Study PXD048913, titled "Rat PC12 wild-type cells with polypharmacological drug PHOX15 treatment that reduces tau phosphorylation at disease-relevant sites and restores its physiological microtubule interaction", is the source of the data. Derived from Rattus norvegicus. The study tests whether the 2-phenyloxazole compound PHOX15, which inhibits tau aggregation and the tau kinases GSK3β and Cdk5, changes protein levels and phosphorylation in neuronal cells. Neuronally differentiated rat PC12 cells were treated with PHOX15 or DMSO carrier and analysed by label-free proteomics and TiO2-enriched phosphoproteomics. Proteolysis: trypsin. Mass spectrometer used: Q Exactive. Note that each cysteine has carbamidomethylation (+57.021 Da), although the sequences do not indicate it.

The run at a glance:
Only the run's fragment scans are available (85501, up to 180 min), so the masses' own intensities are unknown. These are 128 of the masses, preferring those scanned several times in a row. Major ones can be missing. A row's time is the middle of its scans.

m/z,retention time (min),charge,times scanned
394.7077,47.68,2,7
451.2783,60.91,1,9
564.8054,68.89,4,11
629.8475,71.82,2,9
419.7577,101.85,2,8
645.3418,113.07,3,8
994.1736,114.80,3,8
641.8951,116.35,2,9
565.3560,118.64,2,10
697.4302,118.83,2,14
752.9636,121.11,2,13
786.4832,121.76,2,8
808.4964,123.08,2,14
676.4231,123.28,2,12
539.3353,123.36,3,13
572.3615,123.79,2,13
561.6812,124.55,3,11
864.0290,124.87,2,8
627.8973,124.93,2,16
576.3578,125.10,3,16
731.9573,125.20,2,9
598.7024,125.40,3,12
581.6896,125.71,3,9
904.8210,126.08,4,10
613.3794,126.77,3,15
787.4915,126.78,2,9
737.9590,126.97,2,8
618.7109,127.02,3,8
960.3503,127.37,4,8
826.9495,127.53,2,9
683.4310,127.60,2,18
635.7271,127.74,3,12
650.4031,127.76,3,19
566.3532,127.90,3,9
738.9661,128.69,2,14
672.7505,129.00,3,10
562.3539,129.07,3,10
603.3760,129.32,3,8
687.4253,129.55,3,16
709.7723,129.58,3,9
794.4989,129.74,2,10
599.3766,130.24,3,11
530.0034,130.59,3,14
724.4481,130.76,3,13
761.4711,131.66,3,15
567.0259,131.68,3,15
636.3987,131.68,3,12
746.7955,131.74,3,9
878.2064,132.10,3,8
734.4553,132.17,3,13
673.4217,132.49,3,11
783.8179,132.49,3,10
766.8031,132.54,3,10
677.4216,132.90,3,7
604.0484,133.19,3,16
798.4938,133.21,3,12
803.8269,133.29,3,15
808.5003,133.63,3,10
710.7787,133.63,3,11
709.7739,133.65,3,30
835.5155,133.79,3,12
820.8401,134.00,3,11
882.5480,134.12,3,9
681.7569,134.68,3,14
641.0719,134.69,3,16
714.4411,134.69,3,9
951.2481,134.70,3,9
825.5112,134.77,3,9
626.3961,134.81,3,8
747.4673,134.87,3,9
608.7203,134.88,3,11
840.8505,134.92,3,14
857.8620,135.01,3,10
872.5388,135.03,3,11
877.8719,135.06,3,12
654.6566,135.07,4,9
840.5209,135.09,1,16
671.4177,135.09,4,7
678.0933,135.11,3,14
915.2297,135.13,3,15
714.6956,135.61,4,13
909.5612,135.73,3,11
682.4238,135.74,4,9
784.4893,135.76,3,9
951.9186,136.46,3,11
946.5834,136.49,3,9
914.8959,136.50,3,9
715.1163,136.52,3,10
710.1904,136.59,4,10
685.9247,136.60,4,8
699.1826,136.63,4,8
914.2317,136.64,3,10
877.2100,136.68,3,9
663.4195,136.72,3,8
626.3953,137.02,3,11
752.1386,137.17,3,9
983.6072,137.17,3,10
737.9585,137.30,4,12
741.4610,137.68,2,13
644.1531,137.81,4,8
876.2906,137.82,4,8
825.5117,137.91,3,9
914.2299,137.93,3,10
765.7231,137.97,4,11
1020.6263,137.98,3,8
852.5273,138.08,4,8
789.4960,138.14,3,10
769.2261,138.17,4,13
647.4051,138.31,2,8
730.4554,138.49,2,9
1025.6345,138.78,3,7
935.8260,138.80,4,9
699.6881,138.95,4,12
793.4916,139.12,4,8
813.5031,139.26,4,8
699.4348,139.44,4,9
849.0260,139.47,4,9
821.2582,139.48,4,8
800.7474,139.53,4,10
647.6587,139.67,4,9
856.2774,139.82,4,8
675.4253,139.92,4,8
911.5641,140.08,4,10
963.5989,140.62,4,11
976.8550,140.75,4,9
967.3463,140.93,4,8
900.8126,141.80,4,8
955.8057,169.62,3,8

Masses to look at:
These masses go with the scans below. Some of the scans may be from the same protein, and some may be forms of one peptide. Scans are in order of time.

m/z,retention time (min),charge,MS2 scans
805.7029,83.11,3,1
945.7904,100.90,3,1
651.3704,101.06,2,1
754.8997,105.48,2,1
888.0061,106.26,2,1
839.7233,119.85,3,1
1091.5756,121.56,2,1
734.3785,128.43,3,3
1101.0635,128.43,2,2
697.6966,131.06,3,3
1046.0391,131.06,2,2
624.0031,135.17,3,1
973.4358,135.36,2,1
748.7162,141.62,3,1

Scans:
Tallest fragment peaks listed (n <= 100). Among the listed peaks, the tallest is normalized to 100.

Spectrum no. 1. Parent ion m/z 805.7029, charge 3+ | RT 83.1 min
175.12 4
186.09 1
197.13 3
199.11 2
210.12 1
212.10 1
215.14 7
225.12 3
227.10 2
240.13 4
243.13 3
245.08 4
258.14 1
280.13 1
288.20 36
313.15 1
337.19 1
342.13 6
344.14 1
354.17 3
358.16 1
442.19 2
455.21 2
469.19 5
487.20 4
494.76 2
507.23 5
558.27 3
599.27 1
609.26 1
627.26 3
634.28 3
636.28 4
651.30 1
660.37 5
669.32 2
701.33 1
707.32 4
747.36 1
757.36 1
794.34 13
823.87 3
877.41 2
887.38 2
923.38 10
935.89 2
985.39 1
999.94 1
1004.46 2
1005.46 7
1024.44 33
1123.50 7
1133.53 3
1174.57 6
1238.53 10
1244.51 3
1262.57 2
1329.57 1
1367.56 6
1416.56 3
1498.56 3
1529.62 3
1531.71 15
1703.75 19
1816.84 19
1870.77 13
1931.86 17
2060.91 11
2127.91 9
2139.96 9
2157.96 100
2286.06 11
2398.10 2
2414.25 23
Likeliest peptide: [+42.0106]-SKPEDLGDANGDADRGDLSGDLR (near certain)
Protein: Acyl-coenzyme A thioesterase 8 (Acot8, Q8VHK0)
Fragment ions: 175.12: y_1, 186.09: internal-AN, 199.11: internal-PE-CO, 227.10: internal-PE, 240.13: b_2-H2O, 245.08: internal-ED, 258.14: b_2, 288.20: y_2, 337.19: b_3-H2O, 342.13: internal-PED, 358.16: internal-EDL, 455.21: internal-PEDL, 494.76: y_9^2, 599.27: b_5, 627.26: internal-PEDLGD, 660.37: y_6, 823.87: y_16^2, 1531.71: y_15, 1703.75: y_17, 1816.84: y_18, 1931.86: y_19, 2060.91: y_20, 2127.91: b_21, 2139.96: y_21-H2O, 2157.96: y_21, 2286.06: y_22
Likely also present: ELEDVTESAESMNR (2+), giving 243.13: b_2, 487.20: b_4, 507.23: y_4, 636.28: y_5, 707.32: y_6, 794.34: y_7, 923.38: y_8, 1024.44: y_9, 1123.50: y_10, 1238.53: y_11

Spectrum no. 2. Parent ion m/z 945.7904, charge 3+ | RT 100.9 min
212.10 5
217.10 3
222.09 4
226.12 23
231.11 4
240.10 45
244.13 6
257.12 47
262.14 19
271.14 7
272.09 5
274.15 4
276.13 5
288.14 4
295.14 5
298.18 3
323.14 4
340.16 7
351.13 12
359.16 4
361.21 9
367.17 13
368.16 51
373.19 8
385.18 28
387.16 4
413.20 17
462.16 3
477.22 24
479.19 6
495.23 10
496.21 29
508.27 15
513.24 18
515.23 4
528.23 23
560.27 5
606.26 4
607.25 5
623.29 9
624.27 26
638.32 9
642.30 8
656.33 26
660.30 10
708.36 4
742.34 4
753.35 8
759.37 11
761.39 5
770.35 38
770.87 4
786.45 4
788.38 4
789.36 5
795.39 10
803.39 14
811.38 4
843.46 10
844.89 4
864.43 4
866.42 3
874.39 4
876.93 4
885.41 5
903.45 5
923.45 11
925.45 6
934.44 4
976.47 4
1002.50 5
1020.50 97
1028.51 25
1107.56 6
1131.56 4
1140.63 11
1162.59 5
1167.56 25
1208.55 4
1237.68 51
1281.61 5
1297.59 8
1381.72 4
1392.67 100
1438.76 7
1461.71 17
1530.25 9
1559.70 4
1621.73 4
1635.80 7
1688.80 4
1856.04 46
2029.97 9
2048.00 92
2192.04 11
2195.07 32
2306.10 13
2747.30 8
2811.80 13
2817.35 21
Likeliest peptide: QQQQQFPSLDDKPQFPGASAEFVDK (near certain)
Protein: 2-oxoisovalerate dehydrogenase subunit alpha, mitochondrial (Bckdha, P11960)
Fragment ions: 226.12: internal-PQ, 240.10: b_2-NH3, 244.13: y_2-H2O, 257.12: b_2, 262.14: y_2, 276.13: internal-QF, 359.16: internal-DDK, 361.21: y_3, 367.17: b_3-H2O, 368.16: b_3-NH3, 373.19: internal-QFP, 385.18: b_3, 413.20: internal-PSLD, 495.23: b_4-H2O, 496.21: b_4-NH3, 508.27: y_4, 513.24: b_4, 528.23: internal-PSLDD, 623.29: b_5-H2O, 624.27: b_5-NH3, 656.33: internal-PSLDDK, 708.36: y_6, 770.35: b_6-H2O, 770.87: b_13^2, 788.38: b_6, 795.39: y_7, 866.42: y_8, 885.41: b_7, 923.45: y_9, 976.47: b_17-H2O^2, 1002.50: y_10-H2O, 1020.50: y_10, 1167.56: y_11, 1281.61: y_23-NH3^2, 1297.59: b_11-H2O, 1392.67: y_13, 1635.80: y_15, 2029.97: y_19-H2O, 2048.00: y_19, 2195.07: y_20, 2306.10: y_21-NH3

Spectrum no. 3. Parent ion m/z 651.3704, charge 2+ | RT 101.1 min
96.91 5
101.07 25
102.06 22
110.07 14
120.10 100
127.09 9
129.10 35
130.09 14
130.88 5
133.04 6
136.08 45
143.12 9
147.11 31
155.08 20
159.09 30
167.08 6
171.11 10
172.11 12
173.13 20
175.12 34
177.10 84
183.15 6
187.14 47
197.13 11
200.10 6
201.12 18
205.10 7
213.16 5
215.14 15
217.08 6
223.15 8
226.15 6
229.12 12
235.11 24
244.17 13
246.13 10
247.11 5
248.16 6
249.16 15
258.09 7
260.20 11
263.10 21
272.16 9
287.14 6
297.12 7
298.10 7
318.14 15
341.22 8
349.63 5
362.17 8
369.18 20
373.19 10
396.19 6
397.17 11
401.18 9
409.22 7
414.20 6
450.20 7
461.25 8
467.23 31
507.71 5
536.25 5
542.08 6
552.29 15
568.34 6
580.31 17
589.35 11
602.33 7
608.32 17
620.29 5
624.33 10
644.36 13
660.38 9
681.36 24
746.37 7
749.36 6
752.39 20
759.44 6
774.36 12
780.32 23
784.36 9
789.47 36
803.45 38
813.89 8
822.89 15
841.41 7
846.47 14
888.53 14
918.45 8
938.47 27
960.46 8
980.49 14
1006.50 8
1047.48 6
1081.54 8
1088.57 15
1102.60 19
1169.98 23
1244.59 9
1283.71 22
Likeliest peptide: QADVVSLTEVIK (very likely)
Protein: Deoxynucleotidyltransferase, terminal, interacting protein 2 (Dnttip2, D3ZHM7)
Fragment ions: 101.07: a_1, 102.06: imm(E), 129.10: y_1-H2O, 130.09: y_1-NH3, 147.11: y_1, 172.11: a_2, 200.10: b_2, 260.20: y_2, 287.14: a_3, 297.12: b_3-H2O, 298.10: b_3-NH3, 396.19: b_4-H2O, 397.17: b_4-NH3, 414.20: b_4, 589.35: y_5, 789.47: y_7, 888.53: y_8

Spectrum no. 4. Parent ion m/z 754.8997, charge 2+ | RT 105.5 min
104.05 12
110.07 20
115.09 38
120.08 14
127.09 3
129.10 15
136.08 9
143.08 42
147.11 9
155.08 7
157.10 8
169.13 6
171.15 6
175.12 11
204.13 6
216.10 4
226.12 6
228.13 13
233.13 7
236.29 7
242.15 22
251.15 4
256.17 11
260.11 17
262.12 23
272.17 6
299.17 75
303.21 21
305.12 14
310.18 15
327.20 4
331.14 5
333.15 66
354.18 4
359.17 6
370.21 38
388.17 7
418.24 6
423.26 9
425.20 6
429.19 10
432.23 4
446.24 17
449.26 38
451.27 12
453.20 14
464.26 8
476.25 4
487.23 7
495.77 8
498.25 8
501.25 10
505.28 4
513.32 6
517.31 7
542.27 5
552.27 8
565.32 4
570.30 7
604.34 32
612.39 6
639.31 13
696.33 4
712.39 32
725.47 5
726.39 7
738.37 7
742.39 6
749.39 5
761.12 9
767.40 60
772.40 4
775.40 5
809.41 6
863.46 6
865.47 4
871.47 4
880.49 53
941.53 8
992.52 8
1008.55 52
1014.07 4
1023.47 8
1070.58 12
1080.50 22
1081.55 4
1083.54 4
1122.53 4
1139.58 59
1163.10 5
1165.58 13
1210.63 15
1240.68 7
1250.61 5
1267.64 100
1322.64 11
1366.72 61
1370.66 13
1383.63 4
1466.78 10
Likeliest peptide: QLQMKTQQQFTK (likely)
Protein: K Homology domain-containing protein (Ankhd1, A0ABK0LAD1), if the peptide is right
Fragment ions: 104.05: imm(M), 120.08: imm(F), 129.10: y_1-H2O, 147.11: y_1, 242.15: b_2, 370.21: b_3, 495.77: y_8-H2O^2, 501.25: b_4, 505.28: y_4-H2O, 570.30: y_9^2, 1008.55: y_8, 1139.58: y_9, 1250.61: y_10-NH3, 1267.64: y_10

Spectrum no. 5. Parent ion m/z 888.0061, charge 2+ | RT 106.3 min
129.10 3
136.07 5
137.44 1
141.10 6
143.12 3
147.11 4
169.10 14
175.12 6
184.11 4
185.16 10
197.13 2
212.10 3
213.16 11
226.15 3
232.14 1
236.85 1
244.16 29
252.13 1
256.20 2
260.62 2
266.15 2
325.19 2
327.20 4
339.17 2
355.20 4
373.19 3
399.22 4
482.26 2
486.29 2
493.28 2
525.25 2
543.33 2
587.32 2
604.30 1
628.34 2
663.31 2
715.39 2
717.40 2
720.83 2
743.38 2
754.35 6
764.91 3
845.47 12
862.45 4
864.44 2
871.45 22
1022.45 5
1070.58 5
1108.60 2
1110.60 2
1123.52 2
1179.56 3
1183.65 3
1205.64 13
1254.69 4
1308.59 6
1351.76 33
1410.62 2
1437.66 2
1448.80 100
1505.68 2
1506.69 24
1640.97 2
Likeliest peptide: LVNPPALNQLQTLEPK (near certain)
Protein: Acyl-coenzyme A thioesterase 8 (Acot8, Q8VHK0)
Fragment ions: 129.10: y_1-H2O, 141.10: internal-PA-CO, 147.11: y_1, 169.10: internal-PA, 184.11: internal-NP-CO, 185.16: a_2, 212.10: internal-NP, 213.16: b_2, 226.15: y_2-H2O, 244.16: y_2, 266.15: internal-PPA, 327.20: b_3, 355.20: y_3-H2O, 486.29: y_4, 493.28: internal-PPALN, 715.39: y_6, 1070.58: y_9, 1183.65: y_10, 1254.69: y_11, 1351.76: y_12, 1448.80: y_13

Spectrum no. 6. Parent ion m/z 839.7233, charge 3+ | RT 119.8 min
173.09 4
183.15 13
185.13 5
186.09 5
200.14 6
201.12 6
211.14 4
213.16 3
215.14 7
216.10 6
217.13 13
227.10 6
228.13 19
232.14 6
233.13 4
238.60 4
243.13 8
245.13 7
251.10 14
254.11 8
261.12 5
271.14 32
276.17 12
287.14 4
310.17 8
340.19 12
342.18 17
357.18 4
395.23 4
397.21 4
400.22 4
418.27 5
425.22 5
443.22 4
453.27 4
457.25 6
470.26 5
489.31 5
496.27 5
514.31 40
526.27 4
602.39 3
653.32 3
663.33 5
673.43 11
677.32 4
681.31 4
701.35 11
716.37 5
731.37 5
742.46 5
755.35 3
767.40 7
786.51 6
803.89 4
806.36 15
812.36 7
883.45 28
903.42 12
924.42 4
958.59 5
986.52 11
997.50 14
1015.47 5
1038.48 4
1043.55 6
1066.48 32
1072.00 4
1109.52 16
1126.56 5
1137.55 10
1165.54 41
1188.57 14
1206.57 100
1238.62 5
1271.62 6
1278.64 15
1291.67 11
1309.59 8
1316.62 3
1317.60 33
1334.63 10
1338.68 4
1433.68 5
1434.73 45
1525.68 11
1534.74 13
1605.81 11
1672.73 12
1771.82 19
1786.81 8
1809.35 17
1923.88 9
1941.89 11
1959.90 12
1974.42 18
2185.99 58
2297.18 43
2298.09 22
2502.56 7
Likeliest peptide: DYPLELFMAQCYGNVSDPGKGR (very likely)
Protein: 2-oxoisovalerate dehydrogenase subunit alpha, mitochondrial (Bckdha, P11960)
Fragment ions: 232.14: y_2, 251.10: a_2, 514.31: y_5, 716.37: y_7, 731.37: b_6, 986.52: y_10, 1309.59: y_12, 1786.81: y_16
Likely also present: LREYDEPYVLLQNPESLFYK (3+), giving 310.17: y_2, 457.25: y_3, 677.32: b_5, 903.42: b_7, 1278.64: b_10

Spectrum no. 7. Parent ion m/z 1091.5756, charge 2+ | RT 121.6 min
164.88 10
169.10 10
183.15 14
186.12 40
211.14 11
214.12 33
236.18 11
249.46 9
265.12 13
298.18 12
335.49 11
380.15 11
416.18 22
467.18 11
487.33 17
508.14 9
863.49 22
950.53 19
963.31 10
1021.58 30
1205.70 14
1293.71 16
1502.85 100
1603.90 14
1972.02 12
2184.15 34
Likeliest peptide: NVSDYTPLSLAASGGYVNIIK (very likely)
Protein: K Homology domain-containing protein (Ankhd1, A0ABK0LAD1)
Fragment ions: 183.15: internal-PL-CO, 186.12: a_2, 211.14: internal-PL, 214.12: b_2, 265.12: internal-YT, 298.18: internal-PLS, 416.18: b_4, 467.18: internal-SDYT, 487.33: y_4, 863.49: y_8, 950.53: y_9, 1021.58: y_10, 1205.70: y_12, 1502.85: y_15, 1603.90: y_16

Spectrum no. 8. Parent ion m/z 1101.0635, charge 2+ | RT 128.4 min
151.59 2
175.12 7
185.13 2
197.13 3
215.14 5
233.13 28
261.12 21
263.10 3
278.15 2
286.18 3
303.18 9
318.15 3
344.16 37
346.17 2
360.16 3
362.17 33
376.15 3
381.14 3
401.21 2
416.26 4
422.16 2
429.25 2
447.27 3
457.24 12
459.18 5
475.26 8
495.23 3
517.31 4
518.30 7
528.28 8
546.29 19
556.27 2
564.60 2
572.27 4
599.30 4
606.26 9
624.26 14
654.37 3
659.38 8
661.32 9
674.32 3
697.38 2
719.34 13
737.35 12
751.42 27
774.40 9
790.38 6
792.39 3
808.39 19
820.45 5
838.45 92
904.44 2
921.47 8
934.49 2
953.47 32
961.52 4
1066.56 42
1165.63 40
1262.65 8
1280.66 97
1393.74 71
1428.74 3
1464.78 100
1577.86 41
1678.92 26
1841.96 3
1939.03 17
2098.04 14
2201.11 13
Likeliest peptide: FDPYTLAIDVLDSPHTIQR (near certain)
Protein: Tyrosine 3-monooxygenase (Th, P04177)
Fragment ions: 175.12: y_1, 185.13: internal-LA, 197.13: internal-TL-H2O, 215.14: internal-TL, 233.13: internal-PY-CO, 261.12: internal-PY, 263.10: b_2, 286.18: internal-TLA, 303.18: y_2, 344.16: internal-PYT-H2O, 360.16: b_3, 362.17: internal-PYT, 376.15: internal-DPY, 416.26: y_3, 475.26: internal-PYTL, 517.31: y_4, 546.29: internal-PYTLA, 606.26: b_5-H2O, 624.26: b_5, 654.37: y_5, 659.38: internal-PYTLAI, 697.38: y_12^2, 719.34: b_6-H2O, 737.35: b_6, 751.42: y_6, 790.38: b_7-H2O, 808.39: b_7, 820.45: y_7-H2O, 838.45: y_7, 921.47: b_8, 953.47: y_8, 1066.56: y_9, 1165.63: y_10, 1262.65: y_11-H2O, 1280.66: y_11, 1393.74: y_12, 1464.78: y_13, 1577.86: y_14, 1678.92: y_15, 1841.96: y_16, 1939.03: y_17

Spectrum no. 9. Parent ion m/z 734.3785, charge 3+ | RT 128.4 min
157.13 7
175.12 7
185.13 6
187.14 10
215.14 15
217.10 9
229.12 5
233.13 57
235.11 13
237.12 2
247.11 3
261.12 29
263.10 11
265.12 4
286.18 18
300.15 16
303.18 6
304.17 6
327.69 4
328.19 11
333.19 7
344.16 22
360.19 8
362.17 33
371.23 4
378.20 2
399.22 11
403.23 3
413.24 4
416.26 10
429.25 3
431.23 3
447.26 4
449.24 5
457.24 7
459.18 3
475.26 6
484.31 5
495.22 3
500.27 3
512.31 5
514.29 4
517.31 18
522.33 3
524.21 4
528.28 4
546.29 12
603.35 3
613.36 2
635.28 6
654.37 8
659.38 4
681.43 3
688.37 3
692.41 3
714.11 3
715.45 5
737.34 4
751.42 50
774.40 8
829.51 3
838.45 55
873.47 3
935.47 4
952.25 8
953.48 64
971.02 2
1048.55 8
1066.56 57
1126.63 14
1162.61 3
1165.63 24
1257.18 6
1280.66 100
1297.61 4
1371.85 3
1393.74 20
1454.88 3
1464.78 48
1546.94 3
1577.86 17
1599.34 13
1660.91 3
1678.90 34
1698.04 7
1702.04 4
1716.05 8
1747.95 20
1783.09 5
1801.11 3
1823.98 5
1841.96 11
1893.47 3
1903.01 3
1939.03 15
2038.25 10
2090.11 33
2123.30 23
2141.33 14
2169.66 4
The same neutral mass as scan 8, in a different charge state and at about the same time. The peaks in common include that scan's y_10, y_11, y_12, y_13, y_14, y_15, y_16 and y_17.
Likeliest peptide: FDPYTLAIDVLDSPHTIQR (near certain)
Protein: Tyrosine 3-monooxygenase (Th, P04177)
Fragment ions: 157.13: internal-LA-CO, 175.12: y_1, 185.13: internal-LA, 187.14: internal-TL-CO, 215.14: internal-TL, 229.12: internal-ID, 233.13: internal-PY-CO, 235.11: a_2, 237.12: internal-YT-CO, 247.11: internal-YT-H2O, 261.12: internal-PY, 263.10: b_2, 265.12: internal-YT, 286.18: internal-TLA, 300.15: internal-AID, 303.18: y_2, 327.69: y_5^2, 328.19: internal-IDV, 344.16: internal-PYT-H2O, 360.19: internal-YTL-H2O, 362.17: internal-PYT, 378.20: internal-YTL, 399.22: internal-AIDV, 413.24: internal-LAID, 416.26: y_3, 449.24: internal-YTLA, 475.26: internal-PYTL, 517.31: y_4, 546.29: internal-PYTLA, 654.37: y_5, 659.38: internal-PYTLAI, 688.37: y_12-H2O^2, 737.34: b_6, 751.42: y_6, 838.45: y_7, 935.47: y_8-H2O, 953.48: y_8, 1048.55: y_9-H2O, 1066.56: y_9, 1165.63: y_10, 1280.66: y_11, 1393.74: y_12, 1464.78: y_13, 1577.86: y_14, 1660.91: y_15-H2O, 1678.90: y_15, 1823.98: y_16-H2O, 1841.96: y_16, 1939.03: y_17

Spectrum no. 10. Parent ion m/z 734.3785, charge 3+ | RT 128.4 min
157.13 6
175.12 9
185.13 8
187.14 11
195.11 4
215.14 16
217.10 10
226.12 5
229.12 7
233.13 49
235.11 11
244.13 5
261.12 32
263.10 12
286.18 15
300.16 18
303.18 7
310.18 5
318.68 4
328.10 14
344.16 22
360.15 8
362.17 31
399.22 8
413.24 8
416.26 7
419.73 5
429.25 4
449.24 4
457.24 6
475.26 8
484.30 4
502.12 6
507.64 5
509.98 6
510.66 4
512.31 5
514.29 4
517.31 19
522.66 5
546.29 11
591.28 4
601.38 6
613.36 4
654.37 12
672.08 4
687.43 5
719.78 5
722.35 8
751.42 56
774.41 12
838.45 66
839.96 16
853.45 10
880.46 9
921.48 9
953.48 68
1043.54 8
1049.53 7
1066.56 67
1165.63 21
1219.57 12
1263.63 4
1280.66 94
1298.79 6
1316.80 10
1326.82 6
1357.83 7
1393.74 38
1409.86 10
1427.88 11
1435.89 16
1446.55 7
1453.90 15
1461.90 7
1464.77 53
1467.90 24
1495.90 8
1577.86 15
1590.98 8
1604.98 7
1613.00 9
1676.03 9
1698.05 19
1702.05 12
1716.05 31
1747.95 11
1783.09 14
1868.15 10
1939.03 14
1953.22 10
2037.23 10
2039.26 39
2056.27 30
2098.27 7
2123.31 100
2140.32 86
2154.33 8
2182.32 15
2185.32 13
Same precursor as scan 9 and at about the same time. Shared peaks include scan 9's y_8, y_9, y_10, y_11, y_12, y_13, y_14 and y_17.
Likeliest peptide: FDPYTLAIDVLDSPHTIQR (near certain)
Protein: Tyrosine 3-monooxygenase (Th, P04177)
Fragment ions: 175.12: y_1, 235.11: a_2, 263.10: b_2, 286.18: internal-TLA, 300.16: internal-AID, 303.18: y_2, 318.68: y_5-H2O^2, 344.16: internal-PYT-H2O, 360.15: b_3, 362.17: internal-PYT, 399.22: internal-AIDV, 413.24: internal-LAID, 416.26: y_3, 419.73: y_7^2, 449.24: internal-YTLA, 475.26: internal-PYTL, 517.31: y_4, 546.29: internal-PYTLA, 654.37: y_5, 751.42: y_6, 838.45: y_7, 839.96: y_15^2, 953.48: y_8, 1049.53: y_9-NH3, 1066.56: y_9, 1165.63: y_10, 1263.63: y_11-NH3, 1280.66: y_11, 1393.74: y_12, 1464.77: y_13, 1577.86: y_14, 1939.03: y_17

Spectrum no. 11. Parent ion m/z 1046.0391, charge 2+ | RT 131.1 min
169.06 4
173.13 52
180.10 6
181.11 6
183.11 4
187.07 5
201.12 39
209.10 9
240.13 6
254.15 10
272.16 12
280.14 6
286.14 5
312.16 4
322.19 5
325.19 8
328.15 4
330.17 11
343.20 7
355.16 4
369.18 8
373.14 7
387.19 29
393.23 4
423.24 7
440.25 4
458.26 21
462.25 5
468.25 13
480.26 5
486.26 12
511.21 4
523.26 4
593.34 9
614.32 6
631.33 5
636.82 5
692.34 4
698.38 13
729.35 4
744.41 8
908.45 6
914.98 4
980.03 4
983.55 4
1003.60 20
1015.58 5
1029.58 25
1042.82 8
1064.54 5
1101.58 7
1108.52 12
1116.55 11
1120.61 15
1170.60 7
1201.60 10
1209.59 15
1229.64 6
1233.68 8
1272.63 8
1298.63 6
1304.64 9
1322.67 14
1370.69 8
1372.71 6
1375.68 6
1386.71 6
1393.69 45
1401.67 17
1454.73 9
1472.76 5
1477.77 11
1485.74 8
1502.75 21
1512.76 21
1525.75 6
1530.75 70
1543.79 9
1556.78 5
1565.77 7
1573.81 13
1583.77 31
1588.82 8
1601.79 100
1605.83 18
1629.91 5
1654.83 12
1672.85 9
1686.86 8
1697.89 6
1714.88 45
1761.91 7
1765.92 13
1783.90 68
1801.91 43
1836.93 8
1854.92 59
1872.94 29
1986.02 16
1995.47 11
Likeliest peptide: SLEGVQDELHTLAHALSAIS (near certain)
Protein: Tyrosine 3-monooxygenase (Th, P04177)
Fragment ions: 169.06: internal-EG-H2O, 173.13: a_2, 181.11: internal-AH-CO, 183.11: b_2-H2O, 187.07: internal-EG, 201.12: b_2, 209.10: internal-AH, 272.16: y_3-H2O, 280.14: internal-AHA, 286.14: internal-EGV, 312.16: b_3-H2O, 322.19: internal-LAH, 330.17: b_3, 343.20: internal-ALSA, 369.18: b_4-H2O, 373.14: internal-QDE, 387.19: b_4, 393.23: internal-LAHA, 423.24: internal-HTLA, 458.26: a_5, 468.25: b_5-H2O, 486.26: b_5, 614.32: b_6, 698.38: y_7, 729.35: b_7, 983.55: y_10, 1108.52: b_10, 1120.61: y_11, 1209.59: b_11, 1233.68: y_12, 1304.64: b_12-H2O, 1322.67: b_12, 1375.68: b_13-H2O, 1393.69: b_13, 1477.77: y_14, 1502.75: a_14, 1512.76: b_14-H2O, 1530.75: b_14, 1583.77: b_15-H2O, 1588.82: y_15-NH3, 1601.79: b_15, 1605.83: y_15, 1686.86: y_16-H2O, 1714.88: b_16, 1761.91: y_17, 1783.90: b_17-H2O, 1801.91: b_17, 1854.92: b_18-H2O, 1872.94: b_18, 1986.02: b_19

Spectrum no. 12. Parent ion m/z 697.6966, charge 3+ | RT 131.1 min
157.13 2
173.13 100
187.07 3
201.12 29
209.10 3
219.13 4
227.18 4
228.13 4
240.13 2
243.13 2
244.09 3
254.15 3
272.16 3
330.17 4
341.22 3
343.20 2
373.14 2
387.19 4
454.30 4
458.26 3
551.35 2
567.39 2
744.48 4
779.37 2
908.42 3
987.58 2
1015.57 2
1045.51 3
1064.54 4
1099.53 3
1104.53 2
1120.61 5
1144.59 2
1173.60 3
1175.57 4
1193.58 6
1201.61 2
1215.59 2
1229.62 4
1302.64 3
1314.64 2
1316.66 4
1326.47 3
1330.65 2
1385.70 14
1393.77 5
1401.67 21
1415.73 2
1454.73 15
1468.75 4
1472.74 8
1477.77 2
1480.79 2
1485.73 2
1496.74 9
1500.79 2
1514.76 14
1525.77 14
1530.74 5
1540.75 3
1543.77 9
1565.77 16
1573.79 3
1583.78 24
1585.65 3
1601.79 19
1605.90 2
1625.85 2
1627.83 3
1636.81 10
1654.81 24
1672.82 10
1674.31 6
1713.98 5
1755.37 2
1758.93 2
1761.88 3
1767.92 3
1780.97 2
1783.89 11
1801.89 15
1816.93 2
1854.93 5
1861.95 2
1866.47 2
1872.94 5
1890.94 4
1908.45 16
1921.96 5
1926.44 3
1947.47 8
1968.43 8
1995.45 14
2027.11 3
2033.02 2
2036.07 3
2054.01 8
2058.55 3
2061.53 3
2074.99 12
The same neutral mass as scan 11, at another charge and at about the same time. Shared peaks include that scan's b_3, b_4, b_14, b_15, b_17, b_18, y_11 and y_14.
Likeliest peptide: SLEGVQDELHTLAHALSAIS (very likely)
Protein: Tyrosine 3-monooxygenase (Th, P04177)
Fragment ions: 173.13: a_2, 201.12: b_2, 219.13: y_2, 272.16: y_3-H2O, 330.17: b_3, 343.20: internal-ALSA, 373.14: internal-QDE, 387.19: b_4, 1120.61: y_11, 1477.77: y_14, 1530.74: b_14, 1573.79: a_15, 1583.78: b_15-H2O, 1601.79: b_15, 1783.89: b_17-H2O, 1801.89: b_17, 1854.93: b_18-H2O, 1872.94: b_18, 1890.94: y_18

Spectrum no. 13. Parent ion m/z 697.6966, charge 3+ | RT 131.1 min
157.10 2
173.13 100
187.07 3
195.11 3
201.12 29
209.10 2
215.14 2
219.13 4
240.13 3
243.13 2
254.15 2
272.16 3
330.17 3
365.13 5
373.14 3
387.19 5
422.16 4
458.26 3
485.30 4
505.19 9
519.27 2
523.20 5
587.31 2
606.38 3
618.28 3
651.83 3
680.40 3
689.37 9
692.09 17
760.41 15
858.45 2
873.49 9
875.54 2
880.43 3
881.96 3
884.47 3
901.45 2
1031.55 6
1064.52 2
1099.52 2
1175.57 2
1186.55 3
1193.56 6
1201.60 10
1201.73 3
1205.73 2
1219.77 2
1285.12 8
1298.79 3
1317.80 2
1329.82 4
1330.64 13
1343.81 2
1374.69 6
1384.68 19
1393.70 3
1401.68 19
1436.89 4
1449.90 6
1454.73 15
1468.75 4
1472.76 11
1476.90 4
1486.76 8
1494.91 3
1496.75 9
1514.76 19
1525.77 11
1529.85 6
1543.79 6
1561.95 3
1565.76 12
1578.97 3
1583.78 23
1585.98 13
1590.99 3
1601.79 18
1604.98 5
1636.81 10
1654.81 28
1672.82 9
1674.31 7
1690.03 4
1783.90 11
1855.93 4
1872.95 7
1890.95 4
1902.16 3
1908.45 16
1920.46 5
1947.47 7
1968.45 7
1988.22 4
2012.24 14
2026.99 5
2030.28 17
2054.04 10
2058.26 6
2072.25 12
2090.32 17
Same precursor as scan 12 and at about the same time. The peaks in common include that scan's b_2, b_3, b_4, b_15, b_18, y_2 and y_18.
Likeliest peptide: SLEGVQDELHTLAHALSAIS (very likely)
Protein: Tyrosine 3-monooxygenase (Th, P04177)
Fragment ions: 173.13: a_2, 201.12: b_2, 219.13: y_2, 272.16: y_3-H2O, 330.17: b_3, 373.14: internal-QDE, 387.19: b_4, 901.45: b_17^2, 1393.70: b_13, 1583.78: b_15-H2O, 1601.79: b_15, 1783.90: b_17-H2O, 1855.93: b_18-NH3, 1872.95: b_18, 1890.95: y_18

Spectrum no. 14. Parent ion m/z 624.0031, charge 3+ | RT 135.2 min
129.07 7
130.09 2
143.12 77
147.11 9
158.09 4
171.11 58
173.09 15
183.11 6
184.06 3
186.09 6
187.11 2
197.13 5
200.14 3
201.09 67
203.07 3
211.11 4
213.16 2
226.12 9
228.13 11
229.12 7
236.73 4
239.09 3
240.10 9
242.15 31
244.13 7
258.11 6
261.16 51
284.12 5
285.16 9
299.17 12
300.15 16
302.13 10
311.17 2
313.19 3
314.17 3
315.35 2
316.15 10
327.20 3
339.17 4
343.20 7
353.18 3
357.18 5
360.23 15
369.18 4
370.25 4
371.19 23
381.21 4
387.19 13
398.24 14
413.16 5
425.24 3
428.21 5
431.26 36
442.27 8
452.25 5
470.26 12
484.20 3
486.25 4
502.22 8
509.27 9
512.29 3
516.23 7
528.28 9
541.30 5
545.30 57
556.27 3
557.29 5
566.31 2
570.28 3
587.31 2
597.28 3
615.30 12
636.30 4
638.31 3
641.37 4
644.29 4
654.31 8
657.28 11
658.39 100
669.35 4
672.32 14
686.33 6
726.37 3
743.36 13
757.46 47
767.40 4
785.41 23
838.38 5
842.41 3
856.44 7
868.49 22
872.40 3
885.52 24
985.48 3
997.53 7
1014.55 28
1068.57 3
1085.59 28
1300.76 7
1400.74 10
Likeliest peptide: GLAEVSDIAEQVLNAVNK (near certain)
Protein: Retinoid-inducible serine carboxypeptidase (Scpep1, Q920A6)
Fragment ions: 130.09: y_1-NH3, 143.12: a_2, 147.11: y_1, 158.09: internal-NA-CO, 171.11: b_2, 173.09: internal-AE-CO, 186.09: internal-NA, 187.11: internal-VS, 200.14: internal-QV-CO, 201.09: internal-AE, 203.07: internal-SD, 211.11: internal-EV-H2O, 213.16: internal-VL, 228.13: internal-QV, 229.12: internal-EV, 240.10: internal-EQ-H2O, 242.15: b_3, 244.13: y_2-NH3, 258.11: internal-EQ, 261.16: y_2, 284.12: internal-VSD-H2O, 285.16: internal-NAV, 299.17: internal-LNA, 300.15: internal-AEV, 302.13: internal-VSD, 314.17: internal-LAE, 316.15: internal-EVS, 327.20: internal-VLN, 339.17: internal-EQV-H2O, 343.20: y_3-NH3, 353.18: b_4-H2O, 357.18: internal-EQV, 360.23: y_3, 371.19: b_4, 387.19: internal-AEVS, 398.24: internal-VLNA, 428.21: internal-AEQV, 431.26: y_4, 442.27: a_5, 452.25: b_5-H2O, 470.26: b_5, 528.28: y_5-NH3, 545.30: y_5, 557.29: b_6, 641.37: y_6-NH3, 654.31: b_7-H2O, 658.39: y_6, 672.32: b_7, 757.46: y_7, 767.40: b_8-H2O, 785.41: b_8, 856.44: b_9, 868.49: y_8-NH3, 885.52: y_8, 985.48: b_10, 997.53: y_9-NH3, 1014.55: y_9, 1068.57: y_10-NH3, 1085.59: y_10, 1400.74: y_13

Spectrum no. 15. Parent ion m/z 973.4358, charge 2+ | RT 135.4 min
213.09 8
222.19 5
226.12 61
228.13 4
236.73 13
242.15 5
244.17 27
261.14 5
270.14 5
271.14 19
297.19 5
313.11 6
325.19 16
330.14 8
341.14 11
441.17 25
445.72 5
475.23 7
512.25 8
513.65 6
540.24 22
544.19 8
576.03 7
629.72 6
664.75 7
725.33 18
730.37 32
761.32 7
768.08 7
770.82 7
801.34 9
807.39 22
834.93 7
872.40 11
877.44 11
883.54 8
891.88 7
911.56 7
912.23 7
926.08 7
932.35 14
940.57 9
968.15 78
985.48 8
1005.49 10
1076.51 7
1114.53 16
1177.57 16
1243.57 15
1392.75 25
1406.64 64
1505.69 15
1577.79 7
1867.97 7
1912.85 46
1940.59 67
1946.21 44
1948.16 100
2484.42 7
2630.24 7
Likeliest peptide: [+43.0058]-GDPQVYEELFSYACPK (very likely)
Protein: Eukaryotic translation initiation factor 3 subunit L (Eif3l, A0A8I5ZLD0)
Fragment ions: 244.17: y_2, 313.11: b_3, 325.19: internal-PQV, 341.14: internal-DPQ, 441.17: b_4, 475.23: y_4, 512.25: a_5, 540.24: b_5, 725.33: y_6, 872.40: y_7, 985.48: y_8, 1114.53: y_9, 1243.57: y_10, 1406.64: y_11, 1505.69: y_12

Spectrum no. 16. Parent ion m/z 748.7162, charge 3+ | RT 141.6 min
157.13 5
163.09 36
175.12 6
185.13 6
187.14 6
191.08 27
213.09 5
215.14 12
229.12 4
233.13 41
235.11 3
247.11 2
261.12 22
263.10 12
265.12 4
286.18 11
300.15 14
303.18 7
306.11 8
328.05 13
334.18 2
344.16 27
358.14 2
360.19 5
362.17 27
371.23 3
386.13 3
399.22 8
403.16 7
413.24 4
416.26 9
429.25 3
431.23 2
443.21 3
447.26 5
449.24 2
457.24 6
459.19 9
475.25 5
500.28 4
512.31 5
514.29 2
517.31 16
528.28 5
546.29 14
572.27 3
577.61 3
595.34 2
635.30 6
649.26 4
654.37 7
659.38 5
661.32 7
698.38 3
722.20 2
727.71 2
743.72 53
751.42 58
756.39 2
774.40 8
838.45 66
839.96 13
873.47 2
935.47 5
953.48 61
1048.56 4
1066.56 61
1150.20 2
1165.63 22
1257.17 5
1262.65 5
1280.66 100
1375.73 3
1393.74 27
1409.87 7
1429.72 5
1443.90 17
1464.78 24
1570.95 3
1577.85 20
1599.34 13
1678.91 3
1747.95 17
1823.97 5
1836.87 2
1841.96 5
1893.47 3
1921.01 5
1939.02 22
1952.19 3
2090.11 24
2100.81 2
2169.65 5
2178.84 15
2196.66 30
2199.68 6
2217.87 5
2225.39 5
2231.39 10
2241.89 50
Against scan 9, the neutral mass is about 43.01 Da heavier. Shared peaks include scan 9's y_10, y_11, y_12, y_13, y_14, y_15, y_16 and y_17. Moved by the same mass: scan 9's b_2 to 306.11.
Likeliest peptide: [+43.0058]-FDPYTLAIDVLDSPHTIQR (very likely)
Protein: Tyrosine 3-monooxygenase (Th, P04177)
Fragment ions: 157.13: internal-LA-CO, 163.09: a_1, 175.12: y_1, 185.13: internal-LA, 187.14: internal-TL-CO, 191.08: b_1, 213.09: internal-DP, 215.14: internal-TL, 229.12: internal-ID, 233.13: internal-PY-CO, 247.11: internal-YT-H2O, 261.12: internal-PY, 265.12: internal-YT, 286.18: internal-TLA, 300.15: internal-AID, 303.18: y_2, 306.11: b_2, 344.16: internal-PYT-H2O, 362.17: internal-PYT, 399.22: internal-AIDV, 403.16: b_3, 413.24: internal-LAID, 416.26: y_3, 443.21: internal-DVLD, 449.24: internal-YTLA, 475.25: internal-PYTL, 517.31: y_4, 546.29: internal-PYTLA, 649.26: b_5-H2O, 654.37: y_5, 659.38: internal-PYTLAI, 751.42: y_6, 838.45: y_7, 839.96: y_15^2, 935.47: y_8-H2O, 953.48: y_8, 1048.56: y_9-H2O, 1066.56: y_9, 1165.63: y_10, 1262.65: y_11-H2O, 1280.66: y_11, 1375.73: y_12-H2O, 1393.74: y_12, 1464.78: y_13, 1577.85: y_14, 1678.91: y_15, 1823.97: y_16-H2O, 1841.96: y_16, 1921.01: y_17-H2O, 1939.02: y_17

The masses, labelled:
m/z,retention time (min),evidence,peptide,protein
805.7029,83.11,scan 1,[+42.0106]-SKPEDLGDANGDADRGDLSGDLR,Acot8
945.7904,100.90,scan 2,QQQQQFPSLDDKPQFPGASAEFVDK,Bckdha
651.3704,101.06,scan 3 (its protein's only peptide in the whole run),QADVVSLTEVIK,Dnttip2 (rests on one peptide)
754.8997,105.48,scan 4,QLQMKTQQQFTK (uncertain),"Ankhd1, if the peptide is right"
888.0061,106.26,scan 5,LVNPPALNQLQTLEPK,Acot8
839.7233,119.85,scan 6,DYPLELFMAQCYGNVSDPGKGR,Bckdha
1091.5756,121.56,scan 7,NVSDYTPLSLAASGGYVNIIK,Ankhd1
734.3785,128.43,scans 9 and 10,FDPYTLAIDVLDSPHTIQR,Th
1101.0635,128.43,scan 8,FDPYTLAIDVLDSPHTIQR,Th
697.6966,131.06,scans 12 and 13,SLEGVQDELHTLAHALSAIS,Th
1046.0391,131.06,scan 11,SLEGVQDELHTLAHALSAIS,Th
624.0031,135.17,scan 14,GLAEVSDIAEQVLNAVNK,Scpep1
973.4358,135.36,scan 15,[+43.0058]-GDPQVYEELFSYACPK,Eif3l
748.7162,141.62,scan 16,[+43.0058]-FDPYTLAIDVLDSPHTIQR,Th

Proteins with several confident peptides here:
- Scans 1 and 5: 2 peptides of Acyl-coenzyme A thioesterase 8 (Acot8, Q8VHK0). These scans cover residues 2-24 and 190-205 of its 320 residues.
- Scans 2 and 6: 2 peptides of 2-oxoisovalerate dehydrogenase subunit alpha, mitochondrial (Bckdha, P11960). These scans cover residues 36-60 and 164-185 of its 441 residues.
- Scans 8, 9, 10, 11, 12, 13 and 16: 2 peptides of Tyrosine 3-monooxygenase (Th, P04177). These scans cover residues 460-498 of its 498 residues.